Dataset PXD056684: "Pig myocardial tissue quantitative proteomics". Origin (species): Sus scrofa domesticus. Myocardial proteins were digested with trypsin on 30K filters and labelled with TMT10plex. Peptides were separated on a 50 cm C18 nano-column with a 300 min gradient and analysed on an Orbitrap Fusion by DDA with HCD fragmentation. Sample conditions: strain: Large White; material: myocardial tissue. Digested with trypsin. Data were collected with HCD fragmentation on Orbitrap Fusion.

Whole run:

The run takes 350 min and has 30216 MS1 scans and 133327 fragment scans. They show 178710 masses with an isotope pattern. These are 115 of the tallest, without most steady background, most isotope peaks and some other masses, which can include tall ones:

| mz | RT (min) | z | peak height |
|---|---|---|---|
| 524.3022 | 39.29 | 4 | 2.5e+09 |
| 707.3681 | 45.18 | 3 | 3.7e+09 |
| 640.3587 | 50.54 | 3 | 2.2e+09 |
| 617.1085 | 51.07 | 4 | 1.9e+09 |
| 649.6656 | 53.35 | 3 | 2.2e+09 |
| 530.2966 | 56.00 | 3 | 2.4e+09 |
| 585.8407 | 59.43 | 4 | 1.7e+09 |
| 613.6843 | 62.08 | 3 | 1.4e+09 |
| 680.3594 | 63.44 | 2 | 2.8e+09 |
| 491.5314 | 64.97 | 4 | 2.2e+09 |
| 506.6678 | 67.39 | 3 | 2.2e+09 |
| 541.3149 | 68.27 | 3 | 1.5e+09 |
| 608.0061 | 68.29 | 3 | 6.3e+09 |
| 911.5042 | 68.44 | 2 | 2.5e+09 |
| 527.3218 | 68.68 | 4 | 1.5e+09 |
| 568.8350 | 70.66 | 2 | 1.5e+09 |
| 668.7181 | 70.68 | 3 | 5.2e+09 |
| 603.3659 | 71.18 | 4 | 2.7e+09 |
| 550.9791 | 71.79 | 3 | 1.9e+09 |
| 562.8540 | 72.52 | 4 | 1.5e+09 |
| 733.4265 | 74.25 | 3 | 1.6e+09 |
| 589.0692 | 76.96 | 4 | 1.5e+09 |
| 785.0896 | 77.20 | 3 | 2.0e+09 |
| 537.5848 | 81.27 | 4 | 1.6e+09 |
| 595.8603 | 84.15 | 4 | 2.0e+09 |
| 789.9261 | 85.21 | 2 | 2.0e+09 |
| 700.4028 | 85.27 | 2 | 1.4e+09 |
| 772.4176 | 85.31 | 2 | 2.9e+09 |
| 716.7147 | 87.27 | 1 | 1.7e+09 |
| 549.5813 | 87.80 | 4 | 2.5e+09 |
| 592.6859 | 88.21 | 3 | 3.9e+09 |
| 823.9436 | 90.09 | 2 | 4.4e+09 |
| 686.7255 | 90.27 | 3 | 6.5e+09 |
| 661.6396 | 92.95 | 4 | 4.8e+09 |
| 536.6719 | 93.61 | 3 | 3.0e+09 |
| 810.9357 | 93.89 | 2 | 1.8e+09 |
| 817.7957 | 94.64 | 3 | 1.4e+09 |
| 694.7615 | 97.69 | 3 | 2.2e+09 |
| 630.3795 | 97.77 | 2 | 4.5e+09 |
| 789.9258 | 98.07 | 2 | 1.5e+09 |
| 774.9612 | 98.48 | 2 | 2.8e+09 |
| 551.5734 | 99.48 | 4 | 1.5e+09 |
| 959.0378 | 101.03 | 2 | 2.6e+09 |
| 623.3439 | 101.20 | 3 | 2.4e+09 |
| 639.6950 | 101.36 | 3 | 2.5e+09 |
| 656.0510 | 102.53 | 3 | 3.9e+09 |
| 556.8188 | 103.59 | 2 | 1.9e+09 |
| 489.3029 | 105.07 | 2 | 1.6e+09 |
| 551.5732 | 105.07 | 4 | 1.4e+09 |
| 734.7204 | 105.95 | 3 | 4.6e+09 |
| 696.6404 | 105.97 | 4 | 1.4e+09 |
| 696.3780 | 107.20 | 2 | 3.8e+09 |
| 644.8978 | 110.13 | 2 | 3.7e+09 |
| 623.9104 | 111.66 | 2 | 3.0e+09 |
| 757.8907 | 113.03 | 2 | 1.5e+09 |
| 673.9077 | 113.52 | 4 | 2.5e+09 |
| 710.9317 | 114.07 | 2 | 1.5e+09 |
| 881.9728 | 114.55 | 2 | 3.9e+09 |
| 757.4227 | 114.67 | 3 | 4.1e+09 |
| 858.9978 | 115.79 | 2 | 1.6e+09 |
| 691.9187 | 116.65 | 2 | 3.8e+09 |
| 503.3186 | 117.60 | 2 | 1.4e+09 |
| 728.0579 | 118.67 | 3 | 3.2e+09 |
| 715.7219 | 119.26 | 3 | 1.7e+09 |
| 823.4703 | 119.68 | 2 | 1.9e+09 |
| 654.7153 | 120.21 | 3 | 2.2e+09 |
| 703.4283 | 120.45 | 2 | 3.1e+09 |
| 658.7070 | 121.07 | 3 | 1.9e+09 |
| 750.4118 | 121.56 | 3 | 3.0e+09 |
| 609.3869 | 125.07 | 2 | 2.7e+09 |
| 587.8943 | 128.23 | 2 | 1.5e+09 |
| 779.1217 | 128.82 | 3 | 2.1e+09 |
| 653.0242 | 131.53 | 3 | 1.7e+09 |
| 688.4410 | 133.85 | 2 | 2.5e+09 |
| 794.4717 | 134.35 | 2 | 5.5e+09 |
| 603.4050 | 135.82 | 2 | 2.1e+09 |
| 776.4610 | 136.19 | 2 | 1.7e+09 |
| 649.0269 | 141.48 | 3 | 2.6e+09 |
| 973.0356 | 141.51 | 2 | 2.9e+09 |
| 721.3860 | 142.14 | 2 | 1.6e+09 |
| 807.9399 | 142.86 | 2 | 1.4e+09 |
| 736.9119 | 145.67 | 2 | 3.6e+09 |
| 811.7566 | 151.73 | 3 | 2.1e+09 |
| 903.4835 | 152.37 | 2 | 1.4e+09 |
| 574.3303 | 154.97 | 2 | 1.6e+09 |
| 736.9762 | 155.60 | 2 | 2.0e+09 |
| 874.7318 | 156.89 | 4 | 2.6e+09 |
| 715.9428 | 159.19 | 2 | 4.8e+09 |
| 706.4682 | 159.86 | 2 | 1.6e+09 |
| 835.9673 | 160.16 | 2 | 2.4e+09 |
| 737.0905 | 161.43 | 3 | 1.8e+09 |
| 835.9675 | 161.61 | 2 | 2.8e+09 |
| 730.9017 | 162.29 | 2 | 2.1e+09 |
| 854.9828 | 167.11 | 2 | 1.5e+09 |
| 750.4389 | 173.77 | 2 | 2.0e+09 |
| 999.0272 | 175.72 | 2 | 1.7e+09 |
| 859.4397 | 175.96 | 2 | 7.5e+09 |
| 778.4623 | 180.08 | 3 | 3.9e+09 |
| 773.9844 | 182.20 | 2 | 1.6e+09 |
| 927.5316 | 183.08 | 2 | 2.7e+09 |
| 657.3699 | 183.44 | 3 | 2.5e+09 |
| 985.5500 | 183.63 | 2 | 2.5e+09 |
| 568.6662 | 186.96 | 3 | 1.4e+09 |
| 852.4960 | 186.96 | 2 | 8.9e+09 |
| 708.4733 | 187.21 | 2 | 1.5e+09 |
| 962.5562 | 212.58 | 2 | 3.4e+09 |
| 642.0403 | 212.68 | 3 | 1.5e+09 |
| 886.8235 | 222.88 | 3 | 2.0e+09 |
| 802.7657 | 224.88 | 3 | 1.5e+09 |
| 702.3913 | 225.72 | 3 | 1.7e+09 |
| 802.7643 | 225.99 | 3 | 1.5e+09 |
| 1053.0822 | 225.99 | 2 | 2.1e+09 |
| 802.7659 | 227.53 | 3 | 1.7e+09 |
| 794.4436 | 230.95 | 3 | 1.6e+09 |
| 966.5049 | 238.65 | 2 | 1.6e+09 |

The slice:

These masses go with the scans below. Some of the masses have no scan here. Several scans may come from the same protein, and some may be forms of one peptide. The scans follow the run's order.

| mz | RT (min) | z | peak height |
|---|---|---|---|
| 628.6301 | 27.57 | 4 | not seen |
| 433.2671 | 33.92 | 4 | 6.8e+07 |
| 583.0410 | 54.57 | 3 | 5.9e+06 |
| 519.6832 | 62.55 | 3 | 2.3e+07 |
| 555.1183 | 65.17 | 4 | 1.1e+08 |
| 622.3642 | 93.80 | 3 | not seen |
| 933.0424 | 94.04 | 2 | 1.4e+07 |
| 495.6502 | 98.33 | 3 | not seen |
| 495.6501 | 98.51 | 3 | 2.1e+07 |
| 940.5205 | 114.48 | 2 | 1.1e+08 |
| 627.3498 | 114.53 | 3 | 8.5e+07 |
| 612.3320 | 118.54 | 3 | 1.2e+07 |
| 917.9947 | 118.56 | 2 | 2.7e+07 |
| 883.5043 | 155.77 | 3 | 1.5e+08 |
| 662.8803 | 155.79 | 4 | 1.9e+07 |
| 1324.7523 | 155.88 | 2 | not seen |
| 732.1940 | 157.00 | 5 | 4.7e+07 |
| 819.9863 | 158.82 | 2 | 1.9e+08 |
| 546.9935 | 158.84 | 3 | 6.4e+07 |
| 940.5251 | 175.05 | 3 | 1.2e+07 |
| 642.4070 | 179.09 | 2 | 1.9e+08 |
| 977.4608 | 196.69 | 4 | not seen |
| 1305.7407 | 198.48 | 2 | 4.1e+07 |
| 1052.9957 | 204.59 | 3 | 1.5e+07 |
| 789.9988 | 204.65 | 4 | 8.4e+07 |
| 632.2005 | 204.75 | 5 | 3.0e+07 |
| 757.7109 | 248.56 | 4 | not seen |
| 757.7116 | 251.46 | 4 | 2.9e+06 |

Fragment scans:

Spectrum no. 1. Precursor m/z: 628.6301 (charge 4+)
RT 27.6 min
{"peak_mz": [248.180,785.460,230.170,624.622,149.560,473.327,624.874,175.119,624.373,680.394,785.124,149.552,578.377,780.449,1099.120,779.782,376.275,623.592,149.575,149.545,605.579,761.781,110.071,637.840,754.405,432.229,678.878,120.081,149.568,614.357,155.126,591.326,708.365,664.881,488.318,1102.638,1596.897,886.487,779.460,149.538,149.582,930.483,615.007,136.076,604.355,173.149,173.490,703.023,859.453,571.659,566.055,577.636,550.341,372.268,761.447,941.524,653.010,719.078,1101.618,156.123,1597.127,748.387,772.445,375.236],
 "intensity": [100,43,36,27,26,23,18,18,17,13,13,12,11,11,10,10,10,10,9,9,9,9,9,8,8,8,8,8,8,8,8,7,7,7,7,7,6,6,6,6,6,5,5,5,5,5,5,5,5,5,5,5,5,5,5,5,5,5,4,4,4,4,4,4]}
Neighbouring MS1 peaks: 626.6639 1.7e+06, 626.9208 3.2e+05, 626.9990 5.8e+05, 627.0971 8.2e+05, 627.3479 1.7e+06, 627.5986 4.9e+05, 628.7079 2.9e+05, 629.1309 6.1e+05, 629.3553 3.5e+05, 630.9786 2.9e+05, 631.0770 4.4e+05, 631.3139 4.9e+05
Peak annotations: 230.170 [tag ion]; 624.622 [precursor-NH3^4 isotope]; 473.327 [y2]; 624.874 [precursor-NH3^4 2nd isotope]; 624.373 [precursor-NH3^4]; 680.394 [b11^3]; 578.377 [y6^2]; 376.275 [y1]; 678.878 [b7^2]; 614.357 [b6^2]; 604.355 [b9^3]; 372.268 [b2^2]
Possible identities:
- [TMT6plex]-K[TMT6plex]RPEEEEPK[TMT6plex]VEPK[TMT6plex] (90%)

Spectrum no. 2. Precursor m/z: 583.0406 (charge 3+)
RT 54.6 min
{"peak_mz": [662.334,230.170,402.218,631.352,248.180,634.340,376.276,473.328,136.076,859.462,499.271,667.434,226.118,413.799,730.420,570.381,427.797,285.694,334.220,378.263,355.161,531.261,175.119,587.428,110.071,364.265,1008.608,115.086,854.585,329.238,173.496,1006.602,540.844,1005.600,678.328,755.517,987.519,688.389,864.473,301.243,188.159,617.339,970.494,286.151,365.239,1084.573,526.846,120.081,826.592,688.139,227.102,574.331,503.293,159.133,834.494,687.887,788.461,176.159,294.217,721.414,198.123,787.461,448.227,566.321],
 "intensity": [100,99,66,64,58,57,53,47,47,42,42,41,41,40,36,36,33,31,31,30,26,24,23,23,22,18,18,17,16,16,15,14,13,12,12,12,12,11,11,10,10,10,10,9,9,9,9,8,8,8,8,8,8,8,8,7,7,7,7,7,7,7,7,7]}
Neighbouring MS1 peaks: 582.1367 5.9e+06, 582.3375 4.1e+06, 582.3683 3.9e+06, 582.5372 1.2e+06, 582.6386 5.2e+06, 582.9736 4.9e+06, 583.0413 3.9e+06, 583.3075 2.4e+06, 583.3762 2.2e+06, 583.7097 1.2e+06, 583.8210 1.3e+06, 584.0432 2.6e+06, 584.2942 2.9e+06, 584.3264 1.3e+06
Peak annotations: 230.170 [tag ion]; 376.276 [y1]; 473.328 [y2]; 667.434 [y4]; 570.381 [y3]; 427.797 [b4^2]; 285.694 [y3^2]; 334.220 [y4^2]; 378.263 [b3^2]; 587.428 [b1]; 854.585 [b4]; 540.844 [b6^2]; 755.517 [b3]; 826.592 [a4]; 294.217 [b1^2]
Possible identities:
- [TMT6plex]-K[TMT6plex]PAVPEPPPK[TMT6plex] (99%)

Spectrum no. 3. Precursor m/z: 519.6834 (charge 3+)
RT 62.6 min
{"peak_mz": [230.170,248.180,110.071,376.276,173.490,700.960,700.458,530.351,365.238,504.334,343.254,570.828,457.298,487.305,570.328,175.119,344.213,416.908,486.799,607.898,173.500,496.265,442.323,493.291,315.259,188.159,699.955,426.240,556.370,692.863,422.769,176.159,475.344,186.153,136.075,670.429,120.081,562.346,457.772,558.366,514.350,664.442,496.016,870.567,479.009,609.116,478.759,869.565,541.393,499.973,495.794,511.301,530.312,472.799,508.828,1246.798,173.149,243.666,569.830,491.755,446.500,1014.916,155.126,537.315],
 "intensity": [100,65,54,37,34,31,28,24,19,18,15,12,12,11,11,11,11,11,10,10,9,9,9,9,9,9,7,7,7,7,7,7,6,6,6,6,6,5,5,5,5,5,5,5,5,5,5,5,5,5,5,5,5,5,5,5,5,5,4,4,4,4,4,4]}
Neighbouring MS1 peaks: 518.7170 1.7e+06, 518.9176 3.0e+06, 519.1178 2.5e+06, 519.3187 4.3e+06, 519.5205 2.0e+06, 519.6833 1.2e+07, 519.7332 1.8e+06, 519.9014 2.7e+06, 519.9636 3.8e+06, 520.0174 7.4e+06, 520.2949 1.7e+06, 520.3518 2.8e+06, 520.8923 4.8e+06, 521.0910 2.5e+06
Peak annotations: 230.170 [tag ion]; 376.276 [y1]; 530.351 [y3]; 343.254 [b1]; 607.898 [y7^2]; 442.323 [b2]; 315.259 [a1]; 670.429 [b4]; 558.366 [y6^2]; 514.350 [b5^2]; 541.393 [b3]; 508.828 [y5^2]
Possible identities:
- [TMT6plex]-IVVEK[TMT6plex]PGK[TMT6plex] (99%)

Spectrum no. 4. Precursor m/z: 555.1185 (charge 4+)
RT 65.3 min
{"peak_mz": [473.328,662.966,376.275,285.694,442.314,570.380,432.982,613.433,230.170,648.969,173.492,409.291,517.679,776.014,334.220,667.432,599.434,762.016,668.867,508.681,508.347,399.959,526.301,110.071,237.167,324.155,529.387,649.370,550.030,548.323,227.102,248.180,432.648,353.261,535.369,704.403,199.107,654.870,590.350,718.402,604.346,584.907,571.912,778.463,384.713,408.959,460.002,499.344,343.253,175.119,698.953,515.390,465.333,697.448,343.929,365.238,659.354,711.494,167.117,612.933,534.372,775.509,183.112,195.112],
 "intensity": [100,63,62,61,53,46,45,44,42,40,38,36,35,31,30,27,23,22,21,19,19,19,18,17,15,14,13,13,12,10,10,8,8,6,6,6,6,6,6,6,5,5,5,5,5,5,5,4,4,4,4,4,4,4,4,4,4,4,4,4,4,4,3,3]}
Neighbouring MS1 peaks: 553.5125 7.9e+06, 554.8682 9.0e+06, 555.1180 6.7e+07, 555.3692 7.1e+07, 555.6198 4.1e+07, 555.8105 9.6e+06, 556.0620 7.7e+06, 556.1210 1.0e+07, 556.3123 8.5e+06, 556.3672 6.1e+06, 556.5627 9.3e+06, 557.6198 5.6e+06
Against scan 2, the neutral mass is about 470.34 Da heavier. Shared peaks include scan 2's y1, y2, y3, y3^2, y4 and y4^2. Shifted by that mass, divided by the ion's charge: scan 2's b1^2 to 529.387 (b3^2 here), b3^2 to 613.433 (b5^2 here), b4^2 to 662.966 (b6^2 here), b6^2 to 776.014 (b8^2 here).
Peak annotations: 473.328 [y2]; 662.966 [b6^2]; 376.275 [y1]; 285.694 [y3^2]; 442.314 [b6^3]; 570.380 [y3]; 613.433 [b5^2]; 230.170 [tag ion]; 409.291 [b5^3]; 517.679 [b8^3]; 776.014 [b8^2]; 334.220 [y4^2]; 667.432 [y4]; 237.167 [y2^2]; 324.155 [internal PEP]; 529.387 [b3^2]; 550.030 [b9^3]; 227.102 [internal PE]; 353.261 [b3^3]; 199.107 [internal PE-CO]; 778.463 [y5-H2O]; 343.253 [b1]; 711.494 [b7^2]; 167.117 [internal PP-CO]; 195.112 [internal PP]
Possible identities:
- [TMT6plex]-IK[TMT6plex]K[TMT6plex]PAVPEPPPK[TMT6plex] (99%)

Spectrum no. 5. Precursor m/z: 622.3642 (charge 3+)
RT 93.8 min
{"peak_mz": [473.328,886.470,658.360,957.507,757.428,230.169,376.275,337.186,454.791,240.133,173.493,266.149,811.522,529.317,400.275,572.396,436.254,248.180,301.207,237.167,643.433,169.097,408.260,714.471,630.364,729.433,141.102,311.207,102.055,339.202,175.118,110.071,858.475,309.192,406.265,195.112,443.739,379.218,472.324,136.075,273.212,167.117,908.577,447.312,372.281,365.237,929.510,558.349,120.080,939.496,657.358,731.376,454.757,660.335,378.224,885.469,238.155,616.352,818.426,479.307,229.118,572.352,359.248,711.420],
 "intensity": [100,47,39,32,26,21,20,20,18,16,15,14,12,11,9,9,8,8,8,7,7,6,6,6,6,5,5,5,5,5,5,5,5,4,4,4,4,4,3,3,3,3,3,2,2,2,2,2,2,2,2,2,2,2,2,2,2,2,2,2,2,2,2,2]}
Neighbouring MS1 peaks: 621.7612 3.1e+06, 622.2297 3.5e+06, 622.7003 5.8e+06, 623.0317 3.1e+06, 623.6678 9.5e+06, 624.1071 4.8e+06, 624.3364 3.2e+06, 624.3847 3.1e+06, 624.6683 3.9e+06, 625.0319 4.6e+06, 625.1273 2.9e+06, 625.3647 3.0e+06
Peak annotations: 473.328 [y2]; 886.470 [b6]; 658.360 [b4]; 957.507 [b7]; 757.428 [b5]; 230.169 [tag ion]; 376.275 [y1]; 337.186 [internal APPA]; 454.791 [y7^2]; 240.133 [internal PAA]; 266.149 [internal APP]; 811.522 [y6]; 529.317 [b3]; 400.275 [b2]; 572.396 [y3]; 436.254 [internal PPAAV]; 301.207 [b1]; 237.167 [y2^2]; 643.433 [y4]; 169.097 [internal AP]; 714.471 [y5]; 630.364 [a4]; 729.433 [a5]; 141.102 [internal AP-CO]; 102.055 [E immonium]; 339.202 [internal PAAV]; 858.475 [a6]; 406.265 [y6^2]; 195.112 [internal PP]; 273.212 [a1]; 167.117 [internal PP-CO]; 908.577 [y7]; 372.281 [a2]; 929.510 [a7]; 939.496 [b7-H2O]; 229.118 [internal VE]; 359.248 [y1-NH3]
Possible identities:
- [TMT6plex]-AVEEVEAPPAAVPK[TMT6plex] (99%)

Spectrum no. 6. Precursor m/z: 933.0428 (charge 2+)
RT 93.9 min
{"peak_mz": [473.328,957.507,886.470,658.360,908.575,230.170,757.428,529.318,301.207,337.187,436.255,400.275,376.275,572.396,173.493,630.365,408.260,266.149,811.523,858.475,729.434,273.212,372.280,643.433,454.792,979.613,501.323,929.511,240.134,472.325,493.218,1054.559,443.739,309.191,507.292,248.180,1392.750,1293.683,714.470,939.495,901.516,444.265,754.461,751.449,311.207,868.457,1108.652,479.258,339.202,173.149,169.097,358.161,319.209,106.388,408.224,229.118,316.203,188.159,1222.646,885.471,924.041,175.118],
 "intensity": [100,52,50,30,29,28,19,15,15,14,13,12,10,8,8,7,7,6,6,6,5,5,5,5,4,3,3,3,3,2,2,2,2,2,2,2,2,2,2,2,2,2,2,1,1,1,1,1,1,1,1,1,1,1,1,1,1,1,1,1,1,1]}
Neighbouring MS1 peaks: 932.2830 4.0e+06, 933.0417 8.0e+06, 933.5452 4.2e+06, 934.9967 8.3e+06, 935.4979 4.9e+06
The same neutral mass as scan 5, at another charge and at about the same time. The peaks in common include scan 5's y1, y2, y3, y4, y5, y6, y7 and y7^2.
Peak annotations: 473.328 [y2]; 957.507 [b7]; 886.470 [b6]; 658.360 [b4]; 908.575 [y7]; 230.170 [tag ion]; 757.428 [b5]; 529.318 [b3]; 301.207 [b1]; 337.187 [internal APPA]; 436.255 [internal PPAAV]; 400.275 [b2]; 376.275 [y1]; 572.396 [y3]; 630.365 [a4]; 266.149 [internal APP]; 811.523 [y6]; 858.475 [a6]; 729.434 [a5]; 273.212 [a1]; 372.280 [a2]; 643.433 [y4]; 454.792 [y7^2]; 979.613 [y8]; 501.323 [a3]; 929.511 [a7]; 240.134 [internal PAA]; 1054.559 [b8]; 1392.750 [b12]; 1293.683 [b11]; 714.470 [y5]; 939.495 [b7-H2O]; 868.457 [b6-H2O]; 1108.652 [y9]; 339.202 [internal PAAV]; 169.097 [internal AP]; 358.161 [internal VEE]; 229.118 [internal VE]; 1222.646 [b10]; 924.041 [precursor-H2O^2]
Possible identities:
- [TMT6plex]-AVEEVEAPPAAVPK[TMT6plex] (99%)

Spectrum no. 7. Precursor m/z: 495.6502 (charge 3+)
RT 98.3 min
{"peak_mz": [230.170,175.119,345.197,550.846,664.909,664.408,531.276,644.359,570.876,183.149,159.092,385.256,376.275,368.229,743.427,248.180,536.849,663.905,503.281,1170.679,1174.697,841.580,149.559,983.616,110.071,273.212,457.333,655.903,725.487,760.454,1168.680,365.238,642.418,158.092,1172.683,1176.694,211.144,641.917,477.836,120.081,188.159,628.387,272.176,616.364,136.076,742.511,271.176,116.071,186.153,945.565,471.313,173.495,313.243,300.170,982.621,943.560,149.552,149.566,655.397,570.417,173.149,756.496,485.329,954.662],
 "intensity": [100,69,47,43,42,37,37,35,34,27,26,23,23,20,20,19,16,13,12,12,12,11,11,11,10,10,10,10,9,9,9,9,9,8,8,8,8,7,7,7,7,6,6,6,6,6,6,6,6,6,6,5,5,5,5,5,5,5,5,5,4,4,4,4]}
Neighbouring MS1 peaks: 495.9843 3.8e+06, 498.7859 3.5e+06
Peak annotations: 230.170 [tag ion]; 175.119 [y1]; 345.197 [b1]; 550.846 [b5^2]; 531.276 [b2]; 644.359 [b3]; 570.876 [y7^2]; 183.149 [internal PI-CO]; 159.092 [W immonium]; 385.256 [y3]; 368.229 [y3-NH3]; 743.427 [b4]; 503.281 [a2]; 841.580 [y5]; 457.333 [internal VK[TMT6plex]]; 725.487 [y4-NH3]; 158.092 [y1-NH3]; 211.144 [internal PI]; 477.836 [y6^2]; 272.176 [internal WL-CO]; 616.364 [a3]; 742.511 [y4]; 271.176 [y2-NH3]; 300.170 [internal WL]; 570.417 [internal LVK[TMT6plex]]; 756.496 [internal WLVK[TMT6plex]]; 954.662 [y6]
Possible identities:
- [TMT6plex]-DWLVK[TMT6plex]PIR (99%)

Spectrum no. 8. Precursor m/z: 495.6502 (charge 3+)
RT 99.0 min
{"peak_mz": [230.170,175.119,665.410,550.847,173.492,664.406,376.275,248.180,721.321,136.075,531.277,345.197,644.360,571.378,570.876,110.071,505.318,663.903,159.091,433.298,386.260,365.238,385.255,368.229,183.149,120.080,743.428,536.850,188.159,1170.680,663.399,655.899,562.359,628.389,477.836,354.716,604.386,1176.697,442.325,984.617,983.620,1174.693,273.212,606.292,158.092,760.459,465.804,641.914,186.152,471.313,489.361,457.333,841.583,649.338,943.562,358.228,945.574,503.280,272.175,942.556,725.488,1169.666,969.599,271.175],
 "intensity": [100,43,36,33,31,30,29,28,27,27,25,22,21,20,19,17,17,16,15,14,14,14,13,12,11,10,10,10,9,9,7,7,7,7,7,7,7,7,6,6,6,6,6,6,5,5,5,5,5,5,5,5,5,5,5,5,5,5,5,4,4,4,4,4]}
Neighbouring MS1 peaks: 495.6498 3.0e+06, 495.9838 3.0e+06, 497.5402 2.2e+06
Same precursor as scan 7. The peaks in common include scan 7's b3, b4, b5^2, y1, y3, y5, y6^2 and y7^2.
Peak annotations: 230.170 [tag ion]; 175.119 [y1]; 550.847 [b5^2]; 531.277 [b2]; 345.197 [b1]; 644.360 [b3]; 571.378 [y7^2 isotope]; 570.876 [y7^2]; 159.091 [W immonium]; 385.255 [y3]; 368.229 [y3-NH3]; 743.428 [b4]; 562.359 [y7-NH3^2]; 477.836 [y6^2]; 158.092 [y1-NH3]; 841.583 [y5]; 503.280 [a2]; 725.488 [y4-NH3]; 271.175 [y2-NH3]
Possible identities:
- [TMT6plex]-DWLVK[TMT6plex]PIR (99%)

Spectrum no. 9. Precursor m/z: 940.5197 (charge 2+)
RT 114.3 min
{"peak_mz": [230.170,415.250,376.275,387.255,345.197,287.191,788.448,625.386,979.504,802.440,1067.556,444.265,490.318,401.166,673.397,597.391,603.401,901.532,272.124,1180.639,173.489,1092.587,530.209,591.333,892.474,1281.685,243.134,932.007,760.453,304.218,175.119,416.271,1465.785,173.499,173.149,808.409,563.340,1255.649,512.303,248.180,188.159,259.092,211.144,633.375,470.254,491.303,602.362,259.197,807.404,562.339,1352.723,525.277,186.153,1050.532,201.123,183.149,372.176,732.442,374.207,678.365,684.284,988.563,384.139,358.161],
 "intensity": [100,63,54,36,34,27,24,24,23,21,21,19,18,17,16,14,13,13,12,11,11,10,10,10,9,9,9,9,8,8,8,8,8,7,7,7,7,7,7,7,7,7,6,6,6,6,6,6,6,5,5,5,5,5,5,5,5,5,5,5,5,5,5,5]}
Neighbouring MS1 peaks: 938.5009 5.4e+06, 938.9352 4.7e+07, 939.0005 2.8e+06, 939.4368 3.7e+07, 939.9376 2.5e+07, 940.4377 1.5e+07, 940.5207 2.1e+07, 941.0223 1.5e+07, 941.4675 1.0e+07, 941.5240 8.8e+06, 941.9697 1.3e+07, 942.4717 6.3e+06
Peak annotations: 230.170 [tag ion]; 415.250 [b2]; 376.275 [y1]; 387.255 [a2]; 287.191 [b1]; 788.448 [b5]; 625.386 [b4]; 979.504 [y6]; 490.318 [y2]; 597.391 [a4]; 603.401 [y3]; 901.532 [b6]; 1092.587 [y7]; 892.474 [y5]; 243.134 [internal EL]; 932.007 [precursor-NH3^2]; 760.453 [a5]; 1465.785 [y10]; 1255.649 [y8]; 512.303 [b3]; 211.144 [internal PL]; 259.197 [a1]; 201.123 [internal LS]; 183.149 [internal PL-CO]; 732.442 [y4]; 374.207 [internal PLY]; 988.563 [b7]
Possible identities:
- [TMT6plex]-GQPLYLSC[Carbamidomethyl]ELNK[TMT6plex] (99%)

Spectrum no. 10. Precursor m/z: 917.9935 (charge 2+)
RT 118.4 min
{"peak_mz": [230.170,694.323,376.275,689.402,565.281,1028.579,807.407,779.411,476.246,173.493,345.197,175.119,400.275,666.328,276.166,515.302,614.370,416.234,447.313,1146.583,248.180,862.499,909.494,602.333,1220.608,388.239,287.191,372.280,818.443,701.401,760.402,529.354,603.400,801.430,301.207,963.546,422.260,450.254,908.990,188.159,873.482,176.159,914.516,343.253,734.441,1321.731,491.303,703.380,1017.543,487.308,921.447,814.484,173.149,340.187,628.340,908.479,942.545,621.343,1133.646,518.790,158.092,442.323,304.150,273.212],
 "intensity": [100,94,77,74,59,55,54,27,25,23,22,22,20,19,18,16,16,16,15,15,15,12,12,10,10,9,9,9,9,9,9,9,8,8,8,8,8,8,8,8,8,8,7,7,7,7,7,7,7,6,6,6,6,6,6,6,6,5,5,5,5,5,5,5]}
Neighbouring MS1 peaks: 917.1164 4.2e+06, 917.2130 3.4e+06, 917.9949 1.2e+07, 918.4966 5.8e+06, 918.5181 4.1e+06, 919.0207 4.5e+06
Peak annotations: 230.170 [tag ion]; 694.323 [b4]; 376.275 [y1]; 689.402 [y4]; 565.281 [b3]; 1028.579 [y7]; 807.407 [b5]; 779.411 [a5]; 666.328 [a4]; 1146.583 [b8]; 909.494 [precursor-H2O^2 isotope]; 287.191 [b1]; 818.443 [y5]; 422.260 [a2]; 450.254 [b2]; 908.990 [precursor-H2O^2]; 491.303 [y2]; 1017.543 [b7]; 340.187 [internal EIP]
Possible identities:
- [TMT6plex]-GYDEIPLEPTDK[TMT6plex] (99%)
Probable co-eluting peptide: [TMT6plex]-DAVSTGLTGAMGVAK[TMT6plex], charge 2, m/z 918.52; its peaks: 416.234 [b2]; 447.313 [y2]; 515.302 [b3]; 602.333 [b4]; 603.400 [y4]; 703.380 [b5]; 734.441 [y5]; 760.402 [b6]; 862.499 [y7]; 873.482 [b7]; 963.546 [y8]; 1133.646 [y10]; 1321.731 [y12]

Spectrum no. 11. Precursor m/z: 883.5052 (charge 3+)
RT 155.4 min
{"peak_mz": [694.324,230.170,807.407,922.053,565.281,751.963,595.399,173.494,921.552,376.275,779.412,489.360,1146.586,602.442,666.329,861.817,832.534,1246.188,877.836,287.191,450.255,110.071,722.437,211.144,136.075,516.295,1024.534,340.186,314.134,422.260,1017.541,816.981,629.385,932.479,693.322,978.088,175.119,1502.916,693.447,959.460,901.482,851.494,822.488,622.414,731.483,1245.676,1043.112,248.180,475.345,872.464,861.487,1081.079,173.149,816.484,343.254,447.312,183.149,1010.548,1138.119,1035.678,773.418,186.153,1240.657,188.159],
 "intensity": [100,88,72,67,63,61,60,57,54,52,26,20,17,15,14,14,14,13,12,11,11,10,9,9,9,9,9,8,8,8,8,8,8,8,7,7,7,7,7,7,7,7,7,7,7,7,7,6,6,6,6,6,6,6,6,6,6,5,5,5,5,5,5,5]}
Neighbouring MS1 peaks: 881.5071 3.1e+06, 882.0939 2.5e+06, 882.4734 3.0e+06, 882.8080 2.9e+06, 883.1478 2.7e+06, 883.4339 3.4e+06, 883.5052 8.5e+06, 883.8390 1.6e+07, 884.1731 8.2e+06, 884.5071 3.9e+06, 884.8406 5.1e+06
Against scan 10, the neutral mass is about 813.52 Da heavier. Recurring here: scan 10's b1, b2, b3, b4, b5, b7, b8 and y1. Shifted by that mass: scan 10's y4 to 1502.916 (y9 here).
Peak annotations: 694.324 [b4]; 230.170 [tag ion]; 807.407 [b5]; 922.053 [y12^2 isotope]; 565.281 [b3]; 751.963 [y9^2]; 595.399 [y6^2]; 921.552 [y12^2]; 376.275 [y1]; 779.412 [a5]; 489.360 [y2]; 1146.586 [b8]; 602.442 [y3]; 666.329 [a4]; 832.534 [y5]; 877.836 [precursor-NH3^3]; 287.191 [b1]; 450.255 [b2]; 211.144 [internal IP]; 136.075 [Y immonium]; 340.186 [internal EIP]; 314.134 [internal PTD]; 422.260 [a2]; 1017.541 [b7]; 816.981 [y10^2 isotope]; 978.088 [y13^2]; 1502.916 [y9]; 901.482 [internal PTDK[TMT6plex]TE]; 731.483 [y4]; 816.484 [y10^2]; 183.149 [internal IP-CO]
Possible identities:
- [TMT6plex]-GYDEIPLEPTDK[TMT6plex]TEILK[TMT6plex] (99%)

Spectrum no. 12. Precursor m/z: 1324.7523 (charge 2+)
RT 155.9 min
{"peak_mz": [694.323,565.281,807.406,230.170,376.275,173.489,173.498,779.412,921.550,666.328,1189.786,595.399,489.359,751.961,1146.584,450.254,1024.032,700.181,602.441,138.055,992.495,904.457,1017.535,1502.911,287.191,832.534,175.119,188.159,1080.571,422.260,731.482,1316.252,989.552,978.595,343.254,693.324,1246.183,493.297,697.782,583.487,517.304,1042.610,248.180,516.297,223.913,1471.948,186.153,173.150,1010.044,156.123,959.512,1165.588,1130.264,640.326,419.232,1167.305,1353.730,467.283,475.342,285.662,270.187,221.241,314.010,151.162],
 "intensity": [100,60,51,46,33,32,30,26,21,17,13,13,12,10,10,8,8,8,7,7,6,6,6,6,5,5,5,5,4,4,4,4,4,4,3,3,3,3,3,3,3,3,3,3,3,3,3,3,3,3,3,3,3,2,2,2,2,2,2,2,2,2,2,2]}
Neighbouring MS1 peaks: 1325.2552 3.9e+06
Same neutral mass as scan 11, at another charge and at about the same time. Shared peaks include scan 11's y1, y2, y3, y4, y5, y9, y9^2 and y12^2.
Peak annotations: 694.323 [b4]; 565.281 [b3]; 807.406 [b5]; 230.170 [tag ion]; 376.275 [y1]; 779.412 [a5]; 921.550 [y12^2]; 666.328 [a4]; 1189.786 [y6]; 489.359 [y2]; 751.961 [y9^2]; 1146.584 [b8]; 450.254 [b2]; 1024.032 [b14^2]; 602.441 [y3]; 904.457 [b6]; 1017.535 [b7]; 1502.911 [y9]; 287.191 [b1]; 832.534 [y5]; 1080.571 [b15^2]; 422.260 [a2]; 731.482 [y4]; 989.552 [a7]; 1042.610 [y14^2]; 959.512 [b13^2]
Possible identities:
- [TMT6plex]-GYDEIPLEPTDK[TMT6plex]TEILK[TMT6plex] (99%)

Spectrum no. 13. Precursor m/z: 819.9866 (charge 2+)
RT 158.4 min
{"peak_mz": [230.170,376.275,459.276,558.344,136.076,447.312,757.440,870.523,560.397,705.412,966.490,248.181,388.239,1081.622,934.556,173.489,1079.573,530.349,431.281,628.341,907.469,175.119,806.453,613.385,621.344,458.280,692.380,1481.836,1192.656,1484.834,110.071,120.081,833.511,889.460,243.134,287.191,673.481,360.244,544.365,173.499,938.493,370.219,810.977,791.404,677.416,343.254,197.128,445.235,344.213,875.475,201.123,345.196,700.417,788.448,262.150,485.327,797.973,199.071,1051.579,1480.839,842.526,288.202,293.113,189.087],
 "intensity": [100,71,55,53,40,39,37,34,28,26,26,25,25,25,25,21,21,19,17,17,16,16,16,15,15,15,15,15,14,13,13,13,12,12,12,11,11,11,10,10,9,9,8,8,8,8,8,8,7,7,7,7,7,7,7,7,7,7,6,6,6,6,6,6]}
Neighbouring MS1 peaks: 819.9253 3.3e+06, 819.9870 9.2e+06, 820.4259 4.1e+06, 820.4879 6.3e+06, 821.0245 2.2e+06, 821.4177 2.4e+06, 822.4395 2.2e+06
Peak annotations: 230.170 [tag ion]; 376.275 [y1]; 459.276 [b3]; 558.344 [b4]; 447.312 [y2]; 560.397 [y3]; 705.412 [b5]; 966.490 [b7]; 388.239 [b2]; 1081.622 [y7]; 934.556 [y6]; 1079.573 [b8]; 530.349 [a4]; 431.281 [a3]; 806.453 [b6]; 1192.656 [b9]; 120.081 [F immonium]; 833.511 [y5]; 287.191 [b1]; 673.481 [y4]; 360.244 [a2]; 938.493 [a7]; 810.977 [precursor-H2O^2]; 677.416 [a5]; 788.448 [b6-H2O]; 1051.579 [a8]
Possible identities:
- [TMT6plex]-GTAVFTC[Carbamidomethyl]ILAK[TMT6plex] (99%)

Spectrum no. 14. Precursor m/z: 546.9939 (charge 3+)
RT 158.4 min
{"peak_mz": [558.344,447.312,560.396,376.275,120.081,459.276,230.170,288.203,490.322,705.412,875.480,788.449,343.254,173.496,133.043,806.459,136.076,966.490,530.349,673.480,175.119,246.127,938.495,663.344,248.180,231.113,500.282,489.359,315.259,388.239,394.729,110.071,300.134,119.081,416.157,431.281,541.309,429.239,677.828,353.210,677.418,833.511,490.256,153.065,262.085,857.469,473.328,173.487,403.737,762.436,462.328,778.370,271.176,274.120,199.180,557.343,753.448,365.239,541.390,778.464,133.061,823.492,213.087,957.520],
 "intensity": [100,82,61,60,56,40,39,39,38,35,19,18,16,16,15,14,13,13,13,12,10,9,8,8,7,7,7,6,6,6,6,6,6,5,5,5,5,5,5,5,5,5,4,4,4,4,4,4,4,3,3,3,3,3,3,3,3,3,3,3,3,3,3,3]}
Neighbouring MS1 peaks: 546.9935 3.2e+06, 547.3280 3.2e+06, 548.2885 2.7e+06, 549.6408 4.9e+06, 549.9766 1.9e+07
Same neutral mass as scan 13, at another charge and at about the same time. Shared peaks include that scan's b5, b6, b7, y1, y2, y3, y4 and y5.
Peak annotations: 558.344 [b4]; 447.312 [y2]; 560.396 [y3]; 376.275 [y1]; 120.081 [F immonium]; 459.276 [b3]; 230.170 [tag ion]; 705.412 [b5]; 788.449 [b6-H2O]; 133.043 [C(cam) immonium]; 806.459 [b6]; 966.490 [b7]; 530.349 [a4]; 673.480 [y4]; 246.127 [internal C[Carbamidomethyl]I-CO]; 938.495 [a7]; 388.239 [b2]; 431.281 [a3]; 677.418 [a5]; 833.511 [y5]; 262.085 [internal TC[Carbamidomethyl]]; 274.120 [internal C[Carbamidomethyl]I]; 778.464 [a6]
Possible identities:
- [TMT6plex]-GTAVFTC[Carbamidomethyl]ILAK[TMT6plex] (99%)

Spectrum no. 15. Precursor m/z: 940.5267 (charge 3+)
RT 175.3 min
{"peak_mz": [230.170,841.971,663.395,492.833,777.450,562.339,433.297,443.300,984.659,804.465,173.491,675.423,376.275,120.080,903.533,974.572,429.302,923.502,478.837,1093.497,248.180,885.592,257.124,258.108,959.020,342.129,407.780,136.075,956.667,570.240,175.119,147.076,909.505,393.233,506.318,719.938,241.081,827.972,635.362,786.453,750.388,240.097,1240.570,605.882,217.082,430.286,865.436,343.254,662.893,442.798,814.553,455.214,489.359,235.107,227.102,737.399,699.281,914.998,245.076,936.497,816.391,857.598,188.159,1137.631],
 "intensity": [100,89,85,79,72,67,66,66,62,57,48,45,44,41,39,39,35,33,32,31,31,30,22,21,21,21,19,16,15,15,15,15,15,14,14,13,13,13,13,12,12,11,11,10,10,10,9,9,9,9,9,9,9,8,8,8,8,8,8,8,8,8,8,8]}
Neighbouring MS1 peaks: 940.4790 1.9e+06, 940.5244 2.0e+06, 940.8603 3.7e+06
Peak annotations: 230.170 [tag ion]; 841.971 [b11^2]; 663.395 [b8^2]; 492.833 [b5^2]; 777.450 [b10^2]; 562.339 [y3]; 433.297 [y2]; 443.300 [b4^2]; 984.659 [b5]; 804.465 [y5]; 675.423 [y4]; 376.275 [y1]; 903.533 [y6]; 974.572 [y7]; 923.502 [b12^2]; 885.592 [b4]; 959.020 [b13^2]; 342.129 [internal PED]; 407.780 [b3^2]; 136.075 [Y immonium]; 956.667 [a5]; 570.240 [internal PEDID]; 719.938 [b9^2]; 786.453 [y5-H2O]; 605.882 [b7^2]; 217.082 [internal ED-CO]; 343.254 [b1]; 814.553 [b3]; 455.214 [internal PEDI]; 235.107 [internal YA]; 227.102 [internal PE]; 699.281 [internal PEDIDE]; 914.998 [b12-NH3^2]; 245.076 [internal ED]; 857.598 [a4]; 1137.631 [y8]
Possible identities:
- [TMT6plex]-IK[TMT6plex]NAVPEDIDEYAVEIEGK[TMT6plex] (99%)

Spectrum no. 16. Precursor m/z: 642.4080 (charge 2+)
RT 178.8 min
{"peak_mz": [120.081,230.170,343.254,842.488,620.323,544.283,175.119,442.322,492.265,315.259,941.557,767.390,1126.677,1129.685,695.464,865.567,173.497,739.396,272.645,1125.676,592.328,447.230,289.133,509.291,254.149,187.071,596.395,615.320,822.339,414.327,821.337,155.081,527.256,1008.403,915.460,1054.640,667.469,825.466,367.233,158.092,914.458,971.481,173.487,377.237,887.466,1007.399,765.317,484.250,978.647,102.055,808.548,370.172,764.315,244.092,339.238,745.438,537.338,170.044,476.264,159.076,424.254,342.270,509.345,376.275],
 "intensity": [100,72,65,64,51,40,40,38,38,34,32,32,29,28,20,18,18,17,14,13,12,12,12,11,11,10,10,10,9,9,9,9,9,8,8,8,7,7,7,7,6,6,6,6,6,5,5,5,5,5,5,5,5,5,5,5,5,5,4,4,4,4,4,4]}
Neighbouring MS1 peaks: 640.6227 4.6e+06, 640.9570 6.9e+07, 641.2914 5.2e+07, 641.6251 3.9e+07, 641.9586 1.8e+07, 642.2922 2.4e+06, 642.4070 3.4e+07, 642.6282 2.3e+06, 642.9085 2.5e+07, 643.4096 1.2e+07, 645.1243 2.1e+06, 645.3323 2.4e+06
Peak annotations: 230.170 [tag ion]; 343.254 [b1]; 842.488 [y8]; 175.119 [y1]; 442.322 [b2]; 315.259 [a1]; 941.557 [y9]; 695.464 [b5]; 865.567 [b7]; 289.133 [y2-NH3]; 254.149 [internal VPG]; 596.395 [b4]; 414.327 [a2]; 667.469 [a5]; 825.466 [y8-NH3]; 367.233 [internal PGVI]; 158.092 [y1-NH3]; 978.647 [b8]; 808.548 [b6]; 745.438 [y7]; 537.338 [internal PGVIGL]; 476.264 [y4]; 424.254 [internal PGVIG]
Possible identities:
- [TMT6plex]-IVPGVIGLMR (99%)

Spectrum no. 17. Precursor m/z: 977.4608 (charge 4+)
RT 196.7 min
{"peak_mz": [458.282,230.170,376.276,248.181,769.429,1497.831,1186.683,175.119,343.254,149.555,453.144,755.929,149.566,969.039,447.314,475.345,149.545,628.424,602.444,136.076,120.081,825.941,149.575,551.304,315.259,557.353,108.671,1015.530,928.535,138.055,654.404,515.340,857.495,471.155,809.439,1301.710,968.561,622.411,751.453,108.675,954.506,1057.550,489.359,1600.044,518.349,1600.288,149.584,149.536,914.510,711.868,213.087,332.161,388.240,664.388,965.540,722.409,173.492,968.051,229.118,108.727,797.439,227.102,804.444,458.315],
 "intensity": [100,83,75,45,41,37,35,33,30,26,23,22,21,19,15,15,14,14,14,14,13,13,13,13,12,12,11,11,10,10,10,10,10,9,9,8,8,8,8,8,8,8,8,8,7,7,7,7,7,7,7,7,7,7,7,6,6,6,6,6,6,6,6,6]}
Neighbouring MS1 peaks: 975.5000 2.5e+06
Peak annotations: 230.170 [tag ion]; 376.276 [y1]; 475.345 [y2]; 628.424 [b4]; 136.076 [Y immonium]; 928.535 [b7]; 515.340 [b3]; 857.495 [b6]; 809.439 [y5]; 722.409 [y4]; 458.315 [y2-NH3]
Possible identities:
- [TMT6plex]-ALTINDADDSDAGTYTVTVENANN[Deamidated]LEC[Carbamidomethyl]SSC[Carbamidomethyl]VK[TMT6plex] (35%)
- [TMT6plex]-ALTINDADDSDAGTYTVTVENAN[Deamidated]NLEC[Carbamidomethyl]SSC[Carbamidomethyl]VK[TMT6plex] (30%)
- [TMT6plex]-ALTINDADDSDAGTYTVTVEN[Deamidated]ANNLEC[Carbamidomethyl]SSC[Carbamidomethyl]VK[TMT6plex] (25%)

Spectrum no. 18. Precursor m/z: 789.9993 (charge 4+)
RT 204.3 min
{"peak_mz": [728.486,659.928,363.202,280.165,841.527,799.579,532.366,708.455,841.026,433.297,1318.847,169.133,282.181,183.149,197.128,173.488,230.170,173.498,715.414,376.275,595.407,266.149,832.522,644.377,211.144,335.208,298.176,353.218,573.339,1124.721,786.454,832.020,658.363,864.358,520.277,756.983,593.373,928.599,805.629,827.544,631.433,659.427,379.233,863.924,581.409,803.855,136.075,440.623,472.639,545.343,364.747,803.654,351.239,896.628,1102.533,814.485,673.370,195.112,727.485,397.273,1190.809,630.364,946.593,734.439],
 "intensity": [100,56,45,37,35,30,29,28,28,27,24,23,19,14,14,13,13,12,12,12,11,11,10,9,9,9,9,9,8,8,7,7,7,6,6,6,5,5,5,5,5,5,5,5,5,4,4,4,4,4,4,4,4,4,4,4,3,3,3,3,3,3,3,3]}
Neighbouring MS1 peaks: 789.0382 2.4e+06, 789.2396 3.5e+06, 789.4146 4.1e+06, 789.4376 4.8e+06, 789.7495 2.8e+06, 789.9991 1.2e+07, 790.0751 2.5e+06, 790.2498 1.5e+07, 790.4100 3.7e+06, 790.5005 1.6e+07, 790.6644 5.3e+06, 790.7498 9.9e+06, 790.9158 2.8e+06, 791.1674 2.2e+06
Peak annotations: 728.486 [y5]; 659.928 [b8^2]; 363.202 [internal PPPA]; 280.165 [internal PVT-H2O]; 841.527 [b12^2 isotope]; 799.579 [b3]; 532.366 [y3]; 708.455 [b9^2]; 841.026 [b12^2]; 433.297 [y2]; 1318.847 [b8]; 169.133 [internal PV-CO]; 282.181 [internal API]; 183.149 [internal PI-CO]; 197.128 [internal PV]; 230.170 [tag ion]; 376.275 [y1]; 595.407 [b7^2]; 266.149 [internal PPA]; 832.522 [b12-H2O^2 isotope]; 211.144 [internal PI]; 298.176 [internal PVT]; 353.218 [internal APIA]; 573.339 [internal PPPAPI]; 1124.721 [y9]; 832.020 [b12-H2O^2]; 520.277 [internal PPPVE]; 756.983 [b10^2]; 928.599 [y7]; 631.433 [y4]; 379.233 [internal PAPI]; 364.747 [y5^2]; 896.628 [b4]; 195.112 [internal PP]
Possible identities:
- [TMT6plex]-VIK[TMT6plex]PPPVEPPPAPIAAPVTVPVVGK[TMT6plex] (99%)

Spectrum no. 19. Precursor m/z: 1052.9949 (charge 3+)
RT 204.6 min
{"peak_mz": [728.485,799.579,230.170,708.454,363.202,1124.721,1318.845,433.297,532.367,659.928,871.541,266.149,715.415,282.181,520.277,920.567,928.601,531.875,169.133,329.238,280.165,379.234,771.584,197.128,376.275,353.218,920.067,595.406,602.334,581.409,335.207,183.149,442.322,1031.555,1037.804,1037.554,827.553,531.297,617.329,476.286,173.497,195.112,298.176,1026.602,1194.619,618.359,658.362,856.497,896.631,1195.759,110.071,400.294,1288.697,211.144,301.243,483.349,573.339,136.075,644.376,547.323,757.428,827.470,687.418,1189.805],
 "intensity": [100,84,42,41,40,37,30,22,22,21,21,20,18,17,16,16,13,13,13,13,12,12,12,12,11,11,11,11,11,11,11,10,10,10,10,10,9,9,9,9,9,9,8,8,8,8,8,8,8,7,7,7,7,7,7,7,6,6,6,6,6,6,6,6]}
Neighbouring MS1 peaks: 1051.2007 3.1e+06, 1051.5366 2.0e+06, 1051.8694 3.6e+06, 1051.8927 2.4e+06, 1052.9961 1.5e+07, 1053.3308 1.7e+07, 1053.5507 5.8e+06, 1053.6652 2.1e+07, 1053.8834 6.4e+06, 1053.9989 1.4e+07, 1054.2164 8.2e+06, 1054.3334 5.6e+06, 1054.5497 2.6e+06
Same neutral mass as scan 18, at another charge and at about the same time. The peaks in common include that scan's b8^2, b9^2, y1, y2, y3, y5, y7 and y9.
Peak annotations: 728.485 [y5]; 799.579 [b3]; 230.170 [tag ion]; 708.454 [b9^2]; 363.202 [internal PPPA]; 1124.721 [y9]; 1318.845 [b8]; 433.297 [y2]; 532.367 [y3]; 659.928 [b8^2]; 871.541 [y16^2]; 266.149 [internal PPA]; 282.181 [internal API]; 520.277 [internal PPPVE]; 920.567 [y17^2 isotope]; 928.601 [y7]; 169.133 [internal PV-CO]; 329.238 [b1]; 280.165 [internal PVT-H2O]; 379.234 [internal PAPI]; 771.584 [a3]; 197.128 [internal PV]; 376.275 [y1]; 353.218 [internal APIA]; 920.067 [y17^2]; 595.406 [b7^2]; 183.149 [internal PI-CO]; 442.322 [b2]; 827.553 [y6]; 617.329 [internal PPPVEP]; 476.286 [internal PPAPI]; 195.112 [internal PP]; 298.176 [internal PVT]; 896.631 [b4]; 1195.759 [y10]; 400.294 [b3^2]; 211.144 [internal PI]; 301.243 [a1]; 573.339 [internal PPPAPI]; 547.323 [internal PPAPIA]; 1189.805 [b7]
Possible identities:
- [TMT6plex]-VIK[TMT6plex]PPPVEPPPAPIAAPVTVPVVGK[TMT6plex] (99%)
Probable co-eluting peptide: [TMT6plex]-VSDAISTQYPVVDHEFDAVVVGAGGAGLR, charge 3, m/z 1053.55; its peaks: 531.297 [b3]; 602.334 [b4]; 658.362 [y8]; 715.415 [b5]; 757.428 [y9]; 856.497 [y10]; 1026.602 [y12]; 1031.555 [b8]; 1194.619 [b9]; 1288.697 [y14]

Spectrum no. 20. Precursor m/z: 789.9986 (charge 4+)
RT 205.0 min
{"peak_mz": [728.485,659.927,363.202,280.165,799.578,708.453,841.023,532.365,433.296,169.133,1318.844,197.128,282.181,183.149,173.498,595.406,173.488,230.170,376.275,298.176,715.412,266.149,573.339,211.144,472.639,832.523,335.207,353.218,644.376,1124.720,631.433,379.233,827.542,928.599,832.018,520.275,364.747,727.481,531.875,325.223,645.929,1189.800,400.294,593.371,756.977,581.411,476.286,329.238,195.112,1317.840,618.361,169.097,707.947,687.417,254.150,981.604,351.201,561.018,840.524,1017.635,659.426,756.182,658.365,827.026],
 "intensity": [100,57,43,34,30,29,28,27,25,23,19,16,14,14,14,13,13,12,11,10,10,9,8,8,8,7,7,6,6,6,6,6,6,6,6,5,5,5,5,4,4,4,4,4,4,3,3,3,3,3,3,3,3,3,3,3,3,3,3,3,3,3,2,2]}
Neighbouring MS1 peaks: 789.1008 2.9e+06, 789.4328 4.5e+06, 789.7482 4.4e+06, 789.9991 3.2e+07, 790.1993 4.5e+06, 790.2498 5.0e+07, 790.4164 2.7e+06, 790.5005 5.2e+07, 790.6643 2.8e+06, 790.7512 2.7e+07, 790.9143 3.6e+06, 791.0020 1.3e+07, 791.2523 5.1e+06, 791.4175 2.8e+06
Same neutral mass as scan 19, in a different charge state and at about the same time. Recurring here: scan 19's b8^2, b9^2, y1, y2, y3, y5, y7 and y9.
Peak annotations: 728.485 [y5]; 659.927 [b8^2]; 363.202 [internal PPPA]; 280.165 [internal PVT-H2O]; 799.578 [b3]; 708.453 [b9^2]; 841.023 [b12^2]; 532.365 [y3]; 433.296 [y2]; 169.133 [internal PV-CO]; 1318.844 [b8]; 197.128 [internal PV]; 282.181 [internal API]; 183.149 [internal PI-CO]; 595.406 [b7^2]; 230.170 [tag ion]; 376.275 [y1]; 298.176 [internal PVT]; 266.149 [internal PPA]; 573.339 [internal PPPAPI]; 211.144 [internal PI]; 832.523 [b12-H2O^2 isotope]; 353.218 [internal APIA]; 1124.720 [y9]; 631.433 [y4]; 379.233 [internal PAPI]; 928.599 [y7]; 832.018 [b12-H2O^2]; 520.275 [internal PPPVE]; 364.747 [y5^2]; 1189.800 [b7]; 400.294 [b3^2]; 756.977 [b10^2]; 476.286 [internal PPAPI]; 329.238 [b1]; 195.112 [internal PP]; 169.097 [internal PA]; 981.604 [b15^2]
Possible identities:
- [TMT6plex]-VIK[TMT6plex]PPPVEPPPAPIAAPVTVPVVGK[TMT6plex] (99%)

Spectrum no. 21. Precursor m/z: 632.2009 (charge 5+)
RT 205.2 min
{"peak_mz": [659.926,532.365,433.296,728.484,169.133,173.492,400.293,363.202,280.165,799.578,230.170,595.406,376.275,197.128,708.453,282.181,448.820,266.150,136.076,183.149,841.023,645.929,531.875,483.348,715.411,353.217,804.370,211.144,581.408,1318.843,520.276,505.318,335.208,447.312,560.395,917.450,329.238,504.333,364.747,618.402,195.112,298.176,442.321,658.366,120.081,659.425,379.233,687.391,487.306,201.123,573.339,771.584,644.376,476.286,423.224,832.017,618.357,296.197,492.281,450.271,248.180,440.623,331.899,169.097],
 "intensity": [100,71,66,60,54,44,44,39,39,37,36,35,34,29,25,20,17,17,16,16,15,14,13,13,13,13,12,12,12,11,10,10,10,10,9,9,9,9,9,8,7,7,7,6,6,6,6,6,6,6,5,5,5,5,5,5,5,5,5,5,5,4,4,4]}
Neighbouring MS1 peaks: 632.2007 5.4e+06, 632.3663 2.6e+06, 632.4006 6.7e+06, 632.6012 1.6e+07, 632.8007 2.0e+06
Same neutral mass as scan 18, in a different charge state. The peaks in common include that scan's b8^2, b9^2, b12^2, y1, y2, y3, y5 and y5^2.
Peak annotations: 659.926 [b8^2]; 532.365 [y3]; 433.296 [y2]; 728.484 [y5]; 169.133 [internal PV-CO]; 400.293 [b3^2]; 363.202 [internal PPPA]; 280.165 [internal PVT-H2O]; 799.578 [b3]; 230.170 [tag ion]; 595.406 [b7^2]; 376.275 [y1]; 197.128 [internal PV]; 708.453 [b9^2]; 282.181 [internal API]; 448.820 [b4^2]; 266.150 [internal PPA]; 183.149 [internal PI-CO]; 841.023 [b12^2]; 353.217 [internal APIA]; 211.144 [internal PI]; 1318.843 [b8]; 520.276 [internal PPPVE]; 329.238 [b1]; 364.747 [y5^2]; 195.112 [internal PP]; 298.176 [internal PVT]; 442.321 [b2]; 379.233 [internal PAPI]; 201.123 [internal VT]; 573.339 [internal PPPAPI]; 771.584 [a3]; 476.286 [internal PPAPI]; 423.224 [internal PPVE]; 832.017 [b12-H2O^2]; 296.197 [internal VPV]; 450.271 [internal PAPIA]; 169.097 [internal PA]
Possible identities:
- [TMT6plex]-VIK[TMT6plex]PPPVEPPPAPIAAPVTVPVVGK[TMT6plex] (99%)

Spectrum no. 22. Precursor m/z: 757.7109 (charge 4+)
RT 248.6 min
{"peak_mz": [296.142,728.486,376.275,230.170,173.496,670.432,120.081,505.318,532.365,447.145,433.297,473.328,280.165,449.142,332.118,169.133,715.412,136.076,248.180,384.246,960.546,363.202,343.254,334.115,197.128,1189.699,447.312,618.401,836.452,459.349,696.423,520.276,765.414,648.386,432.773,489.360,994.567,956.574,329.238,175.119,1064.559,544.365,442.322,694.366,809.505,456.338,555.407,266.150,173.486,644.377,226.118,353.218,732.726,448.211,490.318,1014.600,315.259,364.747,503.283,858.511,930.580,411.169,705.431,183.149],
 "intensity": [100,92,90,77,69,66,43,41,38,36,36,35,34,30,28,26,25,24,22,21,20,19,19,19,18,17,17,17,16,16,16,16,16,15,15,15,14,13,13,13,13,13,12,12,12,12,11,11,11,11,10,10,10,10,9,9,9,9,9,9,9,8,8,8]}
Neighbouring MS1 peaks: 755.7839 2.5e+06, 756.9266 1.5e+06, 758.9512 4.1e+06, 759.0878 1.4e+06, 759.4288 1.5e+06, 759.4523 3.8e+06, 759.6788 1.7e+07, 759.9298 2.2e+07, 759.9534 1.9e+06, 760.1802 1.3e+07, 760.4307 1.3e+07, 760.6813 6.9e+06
Peak annotations: 728.486 [y5]; 376.275 [y1]; 230.170 [tag ion]; 670.432 [b3]; 532.365 [y3]; 433.297 [y2]; 384.246 [b4^2]; 363.202 [internal PPPA]; 1189.699 [b8]; 520.276 [internal K[Succinyl]PPP]; 432.773 [b5^2]; 329.238 [b1]; 442.322 [b2]; 266.150 [internal PPA]; 353.218 [internal APIA]; 364.747 [y5^2]
Possible identities:
- [TMT6plex]-VIK[Succinyl]PPPVEPPPAPIAAPVTVPVVGK[TMT6plex] (40%)

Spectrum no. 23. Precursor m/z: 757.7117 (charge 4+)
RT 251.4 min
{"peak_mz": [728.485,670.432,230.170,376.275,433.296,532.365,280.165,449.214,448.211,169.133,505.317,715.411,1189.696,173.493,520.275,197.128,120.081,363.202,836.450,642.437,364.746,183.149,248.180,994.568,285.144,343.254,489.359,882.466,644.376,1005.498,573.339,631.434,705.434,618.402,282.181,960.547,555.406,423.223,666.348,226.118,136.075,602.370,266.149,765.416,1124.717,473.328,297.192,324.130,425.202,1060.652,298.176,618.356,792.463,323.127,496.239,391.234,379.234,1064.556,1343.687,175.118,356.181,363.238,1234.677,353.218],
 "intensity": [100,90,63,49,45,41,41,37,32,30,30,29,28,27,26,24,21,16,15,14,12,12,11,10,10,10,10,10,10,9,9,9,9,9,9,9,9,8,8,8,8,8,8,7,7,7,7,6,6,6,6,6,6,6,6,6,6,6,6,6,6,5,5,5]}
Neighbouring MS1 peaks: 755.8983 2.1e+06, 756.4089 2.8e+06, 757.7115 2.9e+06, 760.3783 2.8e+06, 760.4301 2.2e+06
Peak annotations: 728.485 [y5]; 670.432 [b3]; 230.170 [tag ion]; 376.275 [y1]; 433.296 [y2]; 532.365 [y3]; 280.165 [internal PVT-H2O]; 1189.696 [b8]; 520.275 [internal K[Succinyl]PPP]; 363.202 [internal PPPA]; 642.437 [a3]; 364.746 [y5^2]; 573.339 [internal PPPAPI]; 631.434 [y4]; 282.181 [internal API]; 423.223 [internal K[Succinyl]PP]; 266.149 [internal PPA]; 1124.717 [y9]; 1060.652 [b7]; 298.176 [internal PVT]; 391.234 [internal PPPV]; 379.234 [internal PAPI]; 353.218 [internal APIA]
Possible identities:
- [TMT6plex]-VIK[Succinyl]PPPVEPPPAPIAAPVTVPVVGK[TMT6plex] (40%)

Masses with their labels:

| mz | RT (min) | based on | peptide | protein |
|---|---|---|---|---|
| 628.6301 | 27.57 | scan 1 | [TMT6plex]-K[TMT6plex]RPEEEEPK[TMT6plex]VEPK[TMT6plex] | Titin (A0A8D1CN76) |
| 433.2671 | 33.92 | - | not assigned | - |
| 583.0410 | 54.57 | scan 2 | [TMT6plex]-K[TMT6plex]PAVPEPPPK[TMT6plex] | Titin (A0A8D1CN76) |
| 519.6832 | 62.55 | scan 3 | [TMT6plex]-IVVEK[TMT6plex]PGK[TMT6plex] | Titin (A0A8D1CN76) |
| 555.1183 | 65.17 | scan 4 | [TMT6plex]-IK[TMT6plex]K[TMT6plex]PAVPEPPPK[TMT6plex] | Titin (A0A8D1CN76) |
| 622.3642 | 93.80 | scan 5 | [TMT6plex]-AVEEVEAPPAAVPK[TMT6plex] | Titin (A0A8D1CN76) |
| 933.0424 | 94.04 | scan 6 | [TMT6plex]-AVEEVEAPPAAVPK[TMT6plex] | Titin (A0A8D1CN76) |
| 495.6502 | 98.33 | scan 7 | [TMT6plex]-DWLVK[TMT6plex]PIR | Titin (A0A8D1CN76) |
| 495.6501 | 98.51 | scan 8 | [TMT6plex]-DWLVK[TMT6plex]PIR | Titin (A0A8D1CN76) |
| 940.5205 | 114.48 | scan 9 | [TMT6plex]-GQPLYLSC[Carbamidomethyl]ELNK[TMT6plex] | Titin (A0A8D1CN76) |
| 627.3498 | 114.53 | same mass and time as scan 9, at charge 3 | [TMT6plex]-GQPLYLSC[Carbamidomethyl]ELNK[TMT6plex] | Titin (A0A8D1CN76) |
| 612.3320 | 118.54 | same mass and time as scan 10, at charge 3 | [TMT6plex]-GYDEIPLEPTDK[TMT6plex] | Titin (A0A8D1CN76) |
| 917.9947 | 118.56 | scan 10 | [TMT6plex]-GYDEIPLEPTDK[TMT6plex] | Titin (A0A8D1CN76) |
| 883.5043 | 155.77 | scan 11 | [TMT6plex]-GYDEIPLEPTDK[TMT6plex]TEILK[TMT6plex] | Titin (A0A8D1CN76) |
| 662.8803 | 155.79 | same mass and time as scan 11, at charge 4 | [TMT6plex]-GYDEIPLEPTDK[TMT6plex]TEILK[TMT6plex] | Titin (A0A8D1CN76) |
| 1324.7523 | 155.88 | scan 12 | [TMT6plex]-GYDEIPLEPTDK[TMT6plex]TEILK[TMT6plex] | Titin (A0A8D1CN76) |
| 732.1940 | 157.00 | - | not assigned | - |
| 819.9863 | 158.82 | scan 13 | [TMT6plex]-GTAVFTC[Carbamidomethyl]ILAK[TMT6plex] | Titin (A0A8D1CN76) |
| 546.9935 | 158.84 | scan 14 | [TMT6plex]-GTAVFTC[Carbamidomethyl]ILAK[TMT6plex] | Titin (A0A8D1CN76) |
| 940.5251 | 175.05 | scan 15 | [TMT6plex]-IK[TMT6plex]NAVPEDIDEYAVEIEGK[TMT6plex] | Titin (A0A8D1CN76) |
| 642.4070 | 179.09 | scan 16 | [TMT6plex]-IVPGVIGLMR | Titin (A0A8D1CN76) |
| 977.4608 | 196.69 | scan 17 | [TMT6plex]-ALTINDADDSDAGTYTVTVENANN[Deamidated]LEC[Carbamidomethyl]SSC[Carbamidomethyl]VK[TMT6plex] (uncertain) | Titin (A0A8D1CN76) |
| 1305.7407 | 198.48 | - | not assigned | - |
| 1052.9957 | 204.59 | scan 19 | [TMT6plex]-VIK[TMT6plex]PPPVEPPPAPIAAPVTVPVVGK[TMT6plex] | Titin (A0A8D1CN76) |
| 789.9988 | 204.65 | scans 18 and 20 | [TMT6plex]-VIK[TMT6plex]PPPVEPPPAPIAAPVTVPVVGK[TMT6plex] | Titin (A0A8D1CN76) |
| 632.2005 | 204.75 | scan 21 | [TMT6plex]-VIK[TMT6plex]PPPVEPPPAPIAAPVTVPVVGK[TMT6plex] | Titin (A0A8D1CN76) |
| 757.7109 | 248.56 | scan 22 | [TMT6plex]-VIK[Succinyl]PPPVEPPPAPIAAPVTVPVVGK[TMT6plex] (only a guess) | Titin (A0A8D1CN76), if the peptide is right |
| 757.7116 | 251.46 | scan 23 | [TMT6plex]-VIK[Succinyl]PPPVEPPPAPIAAPVTVPVVGK[TMT6plex] (only a guess) | Titin (A0A8D1CN76), if the peptide is right |

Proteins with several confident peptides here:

- Scans 1, 2, 3, 4, 5, 6, 7, 8, 9, 10, 11, 12, 13, 14, 15, 16, 17, 18, 19, 20 and 21: 14 peptides of Titin (A0A8D1CN76). These scans cover residues 4551-4563, 4568-4593, 4628-4652, 4824-4835, 4847-4896, 4903-4910, 4918-4928, 4938-4954 and 4963-4981 of its 27023 residues. Scans 22 and 23 may belong here too.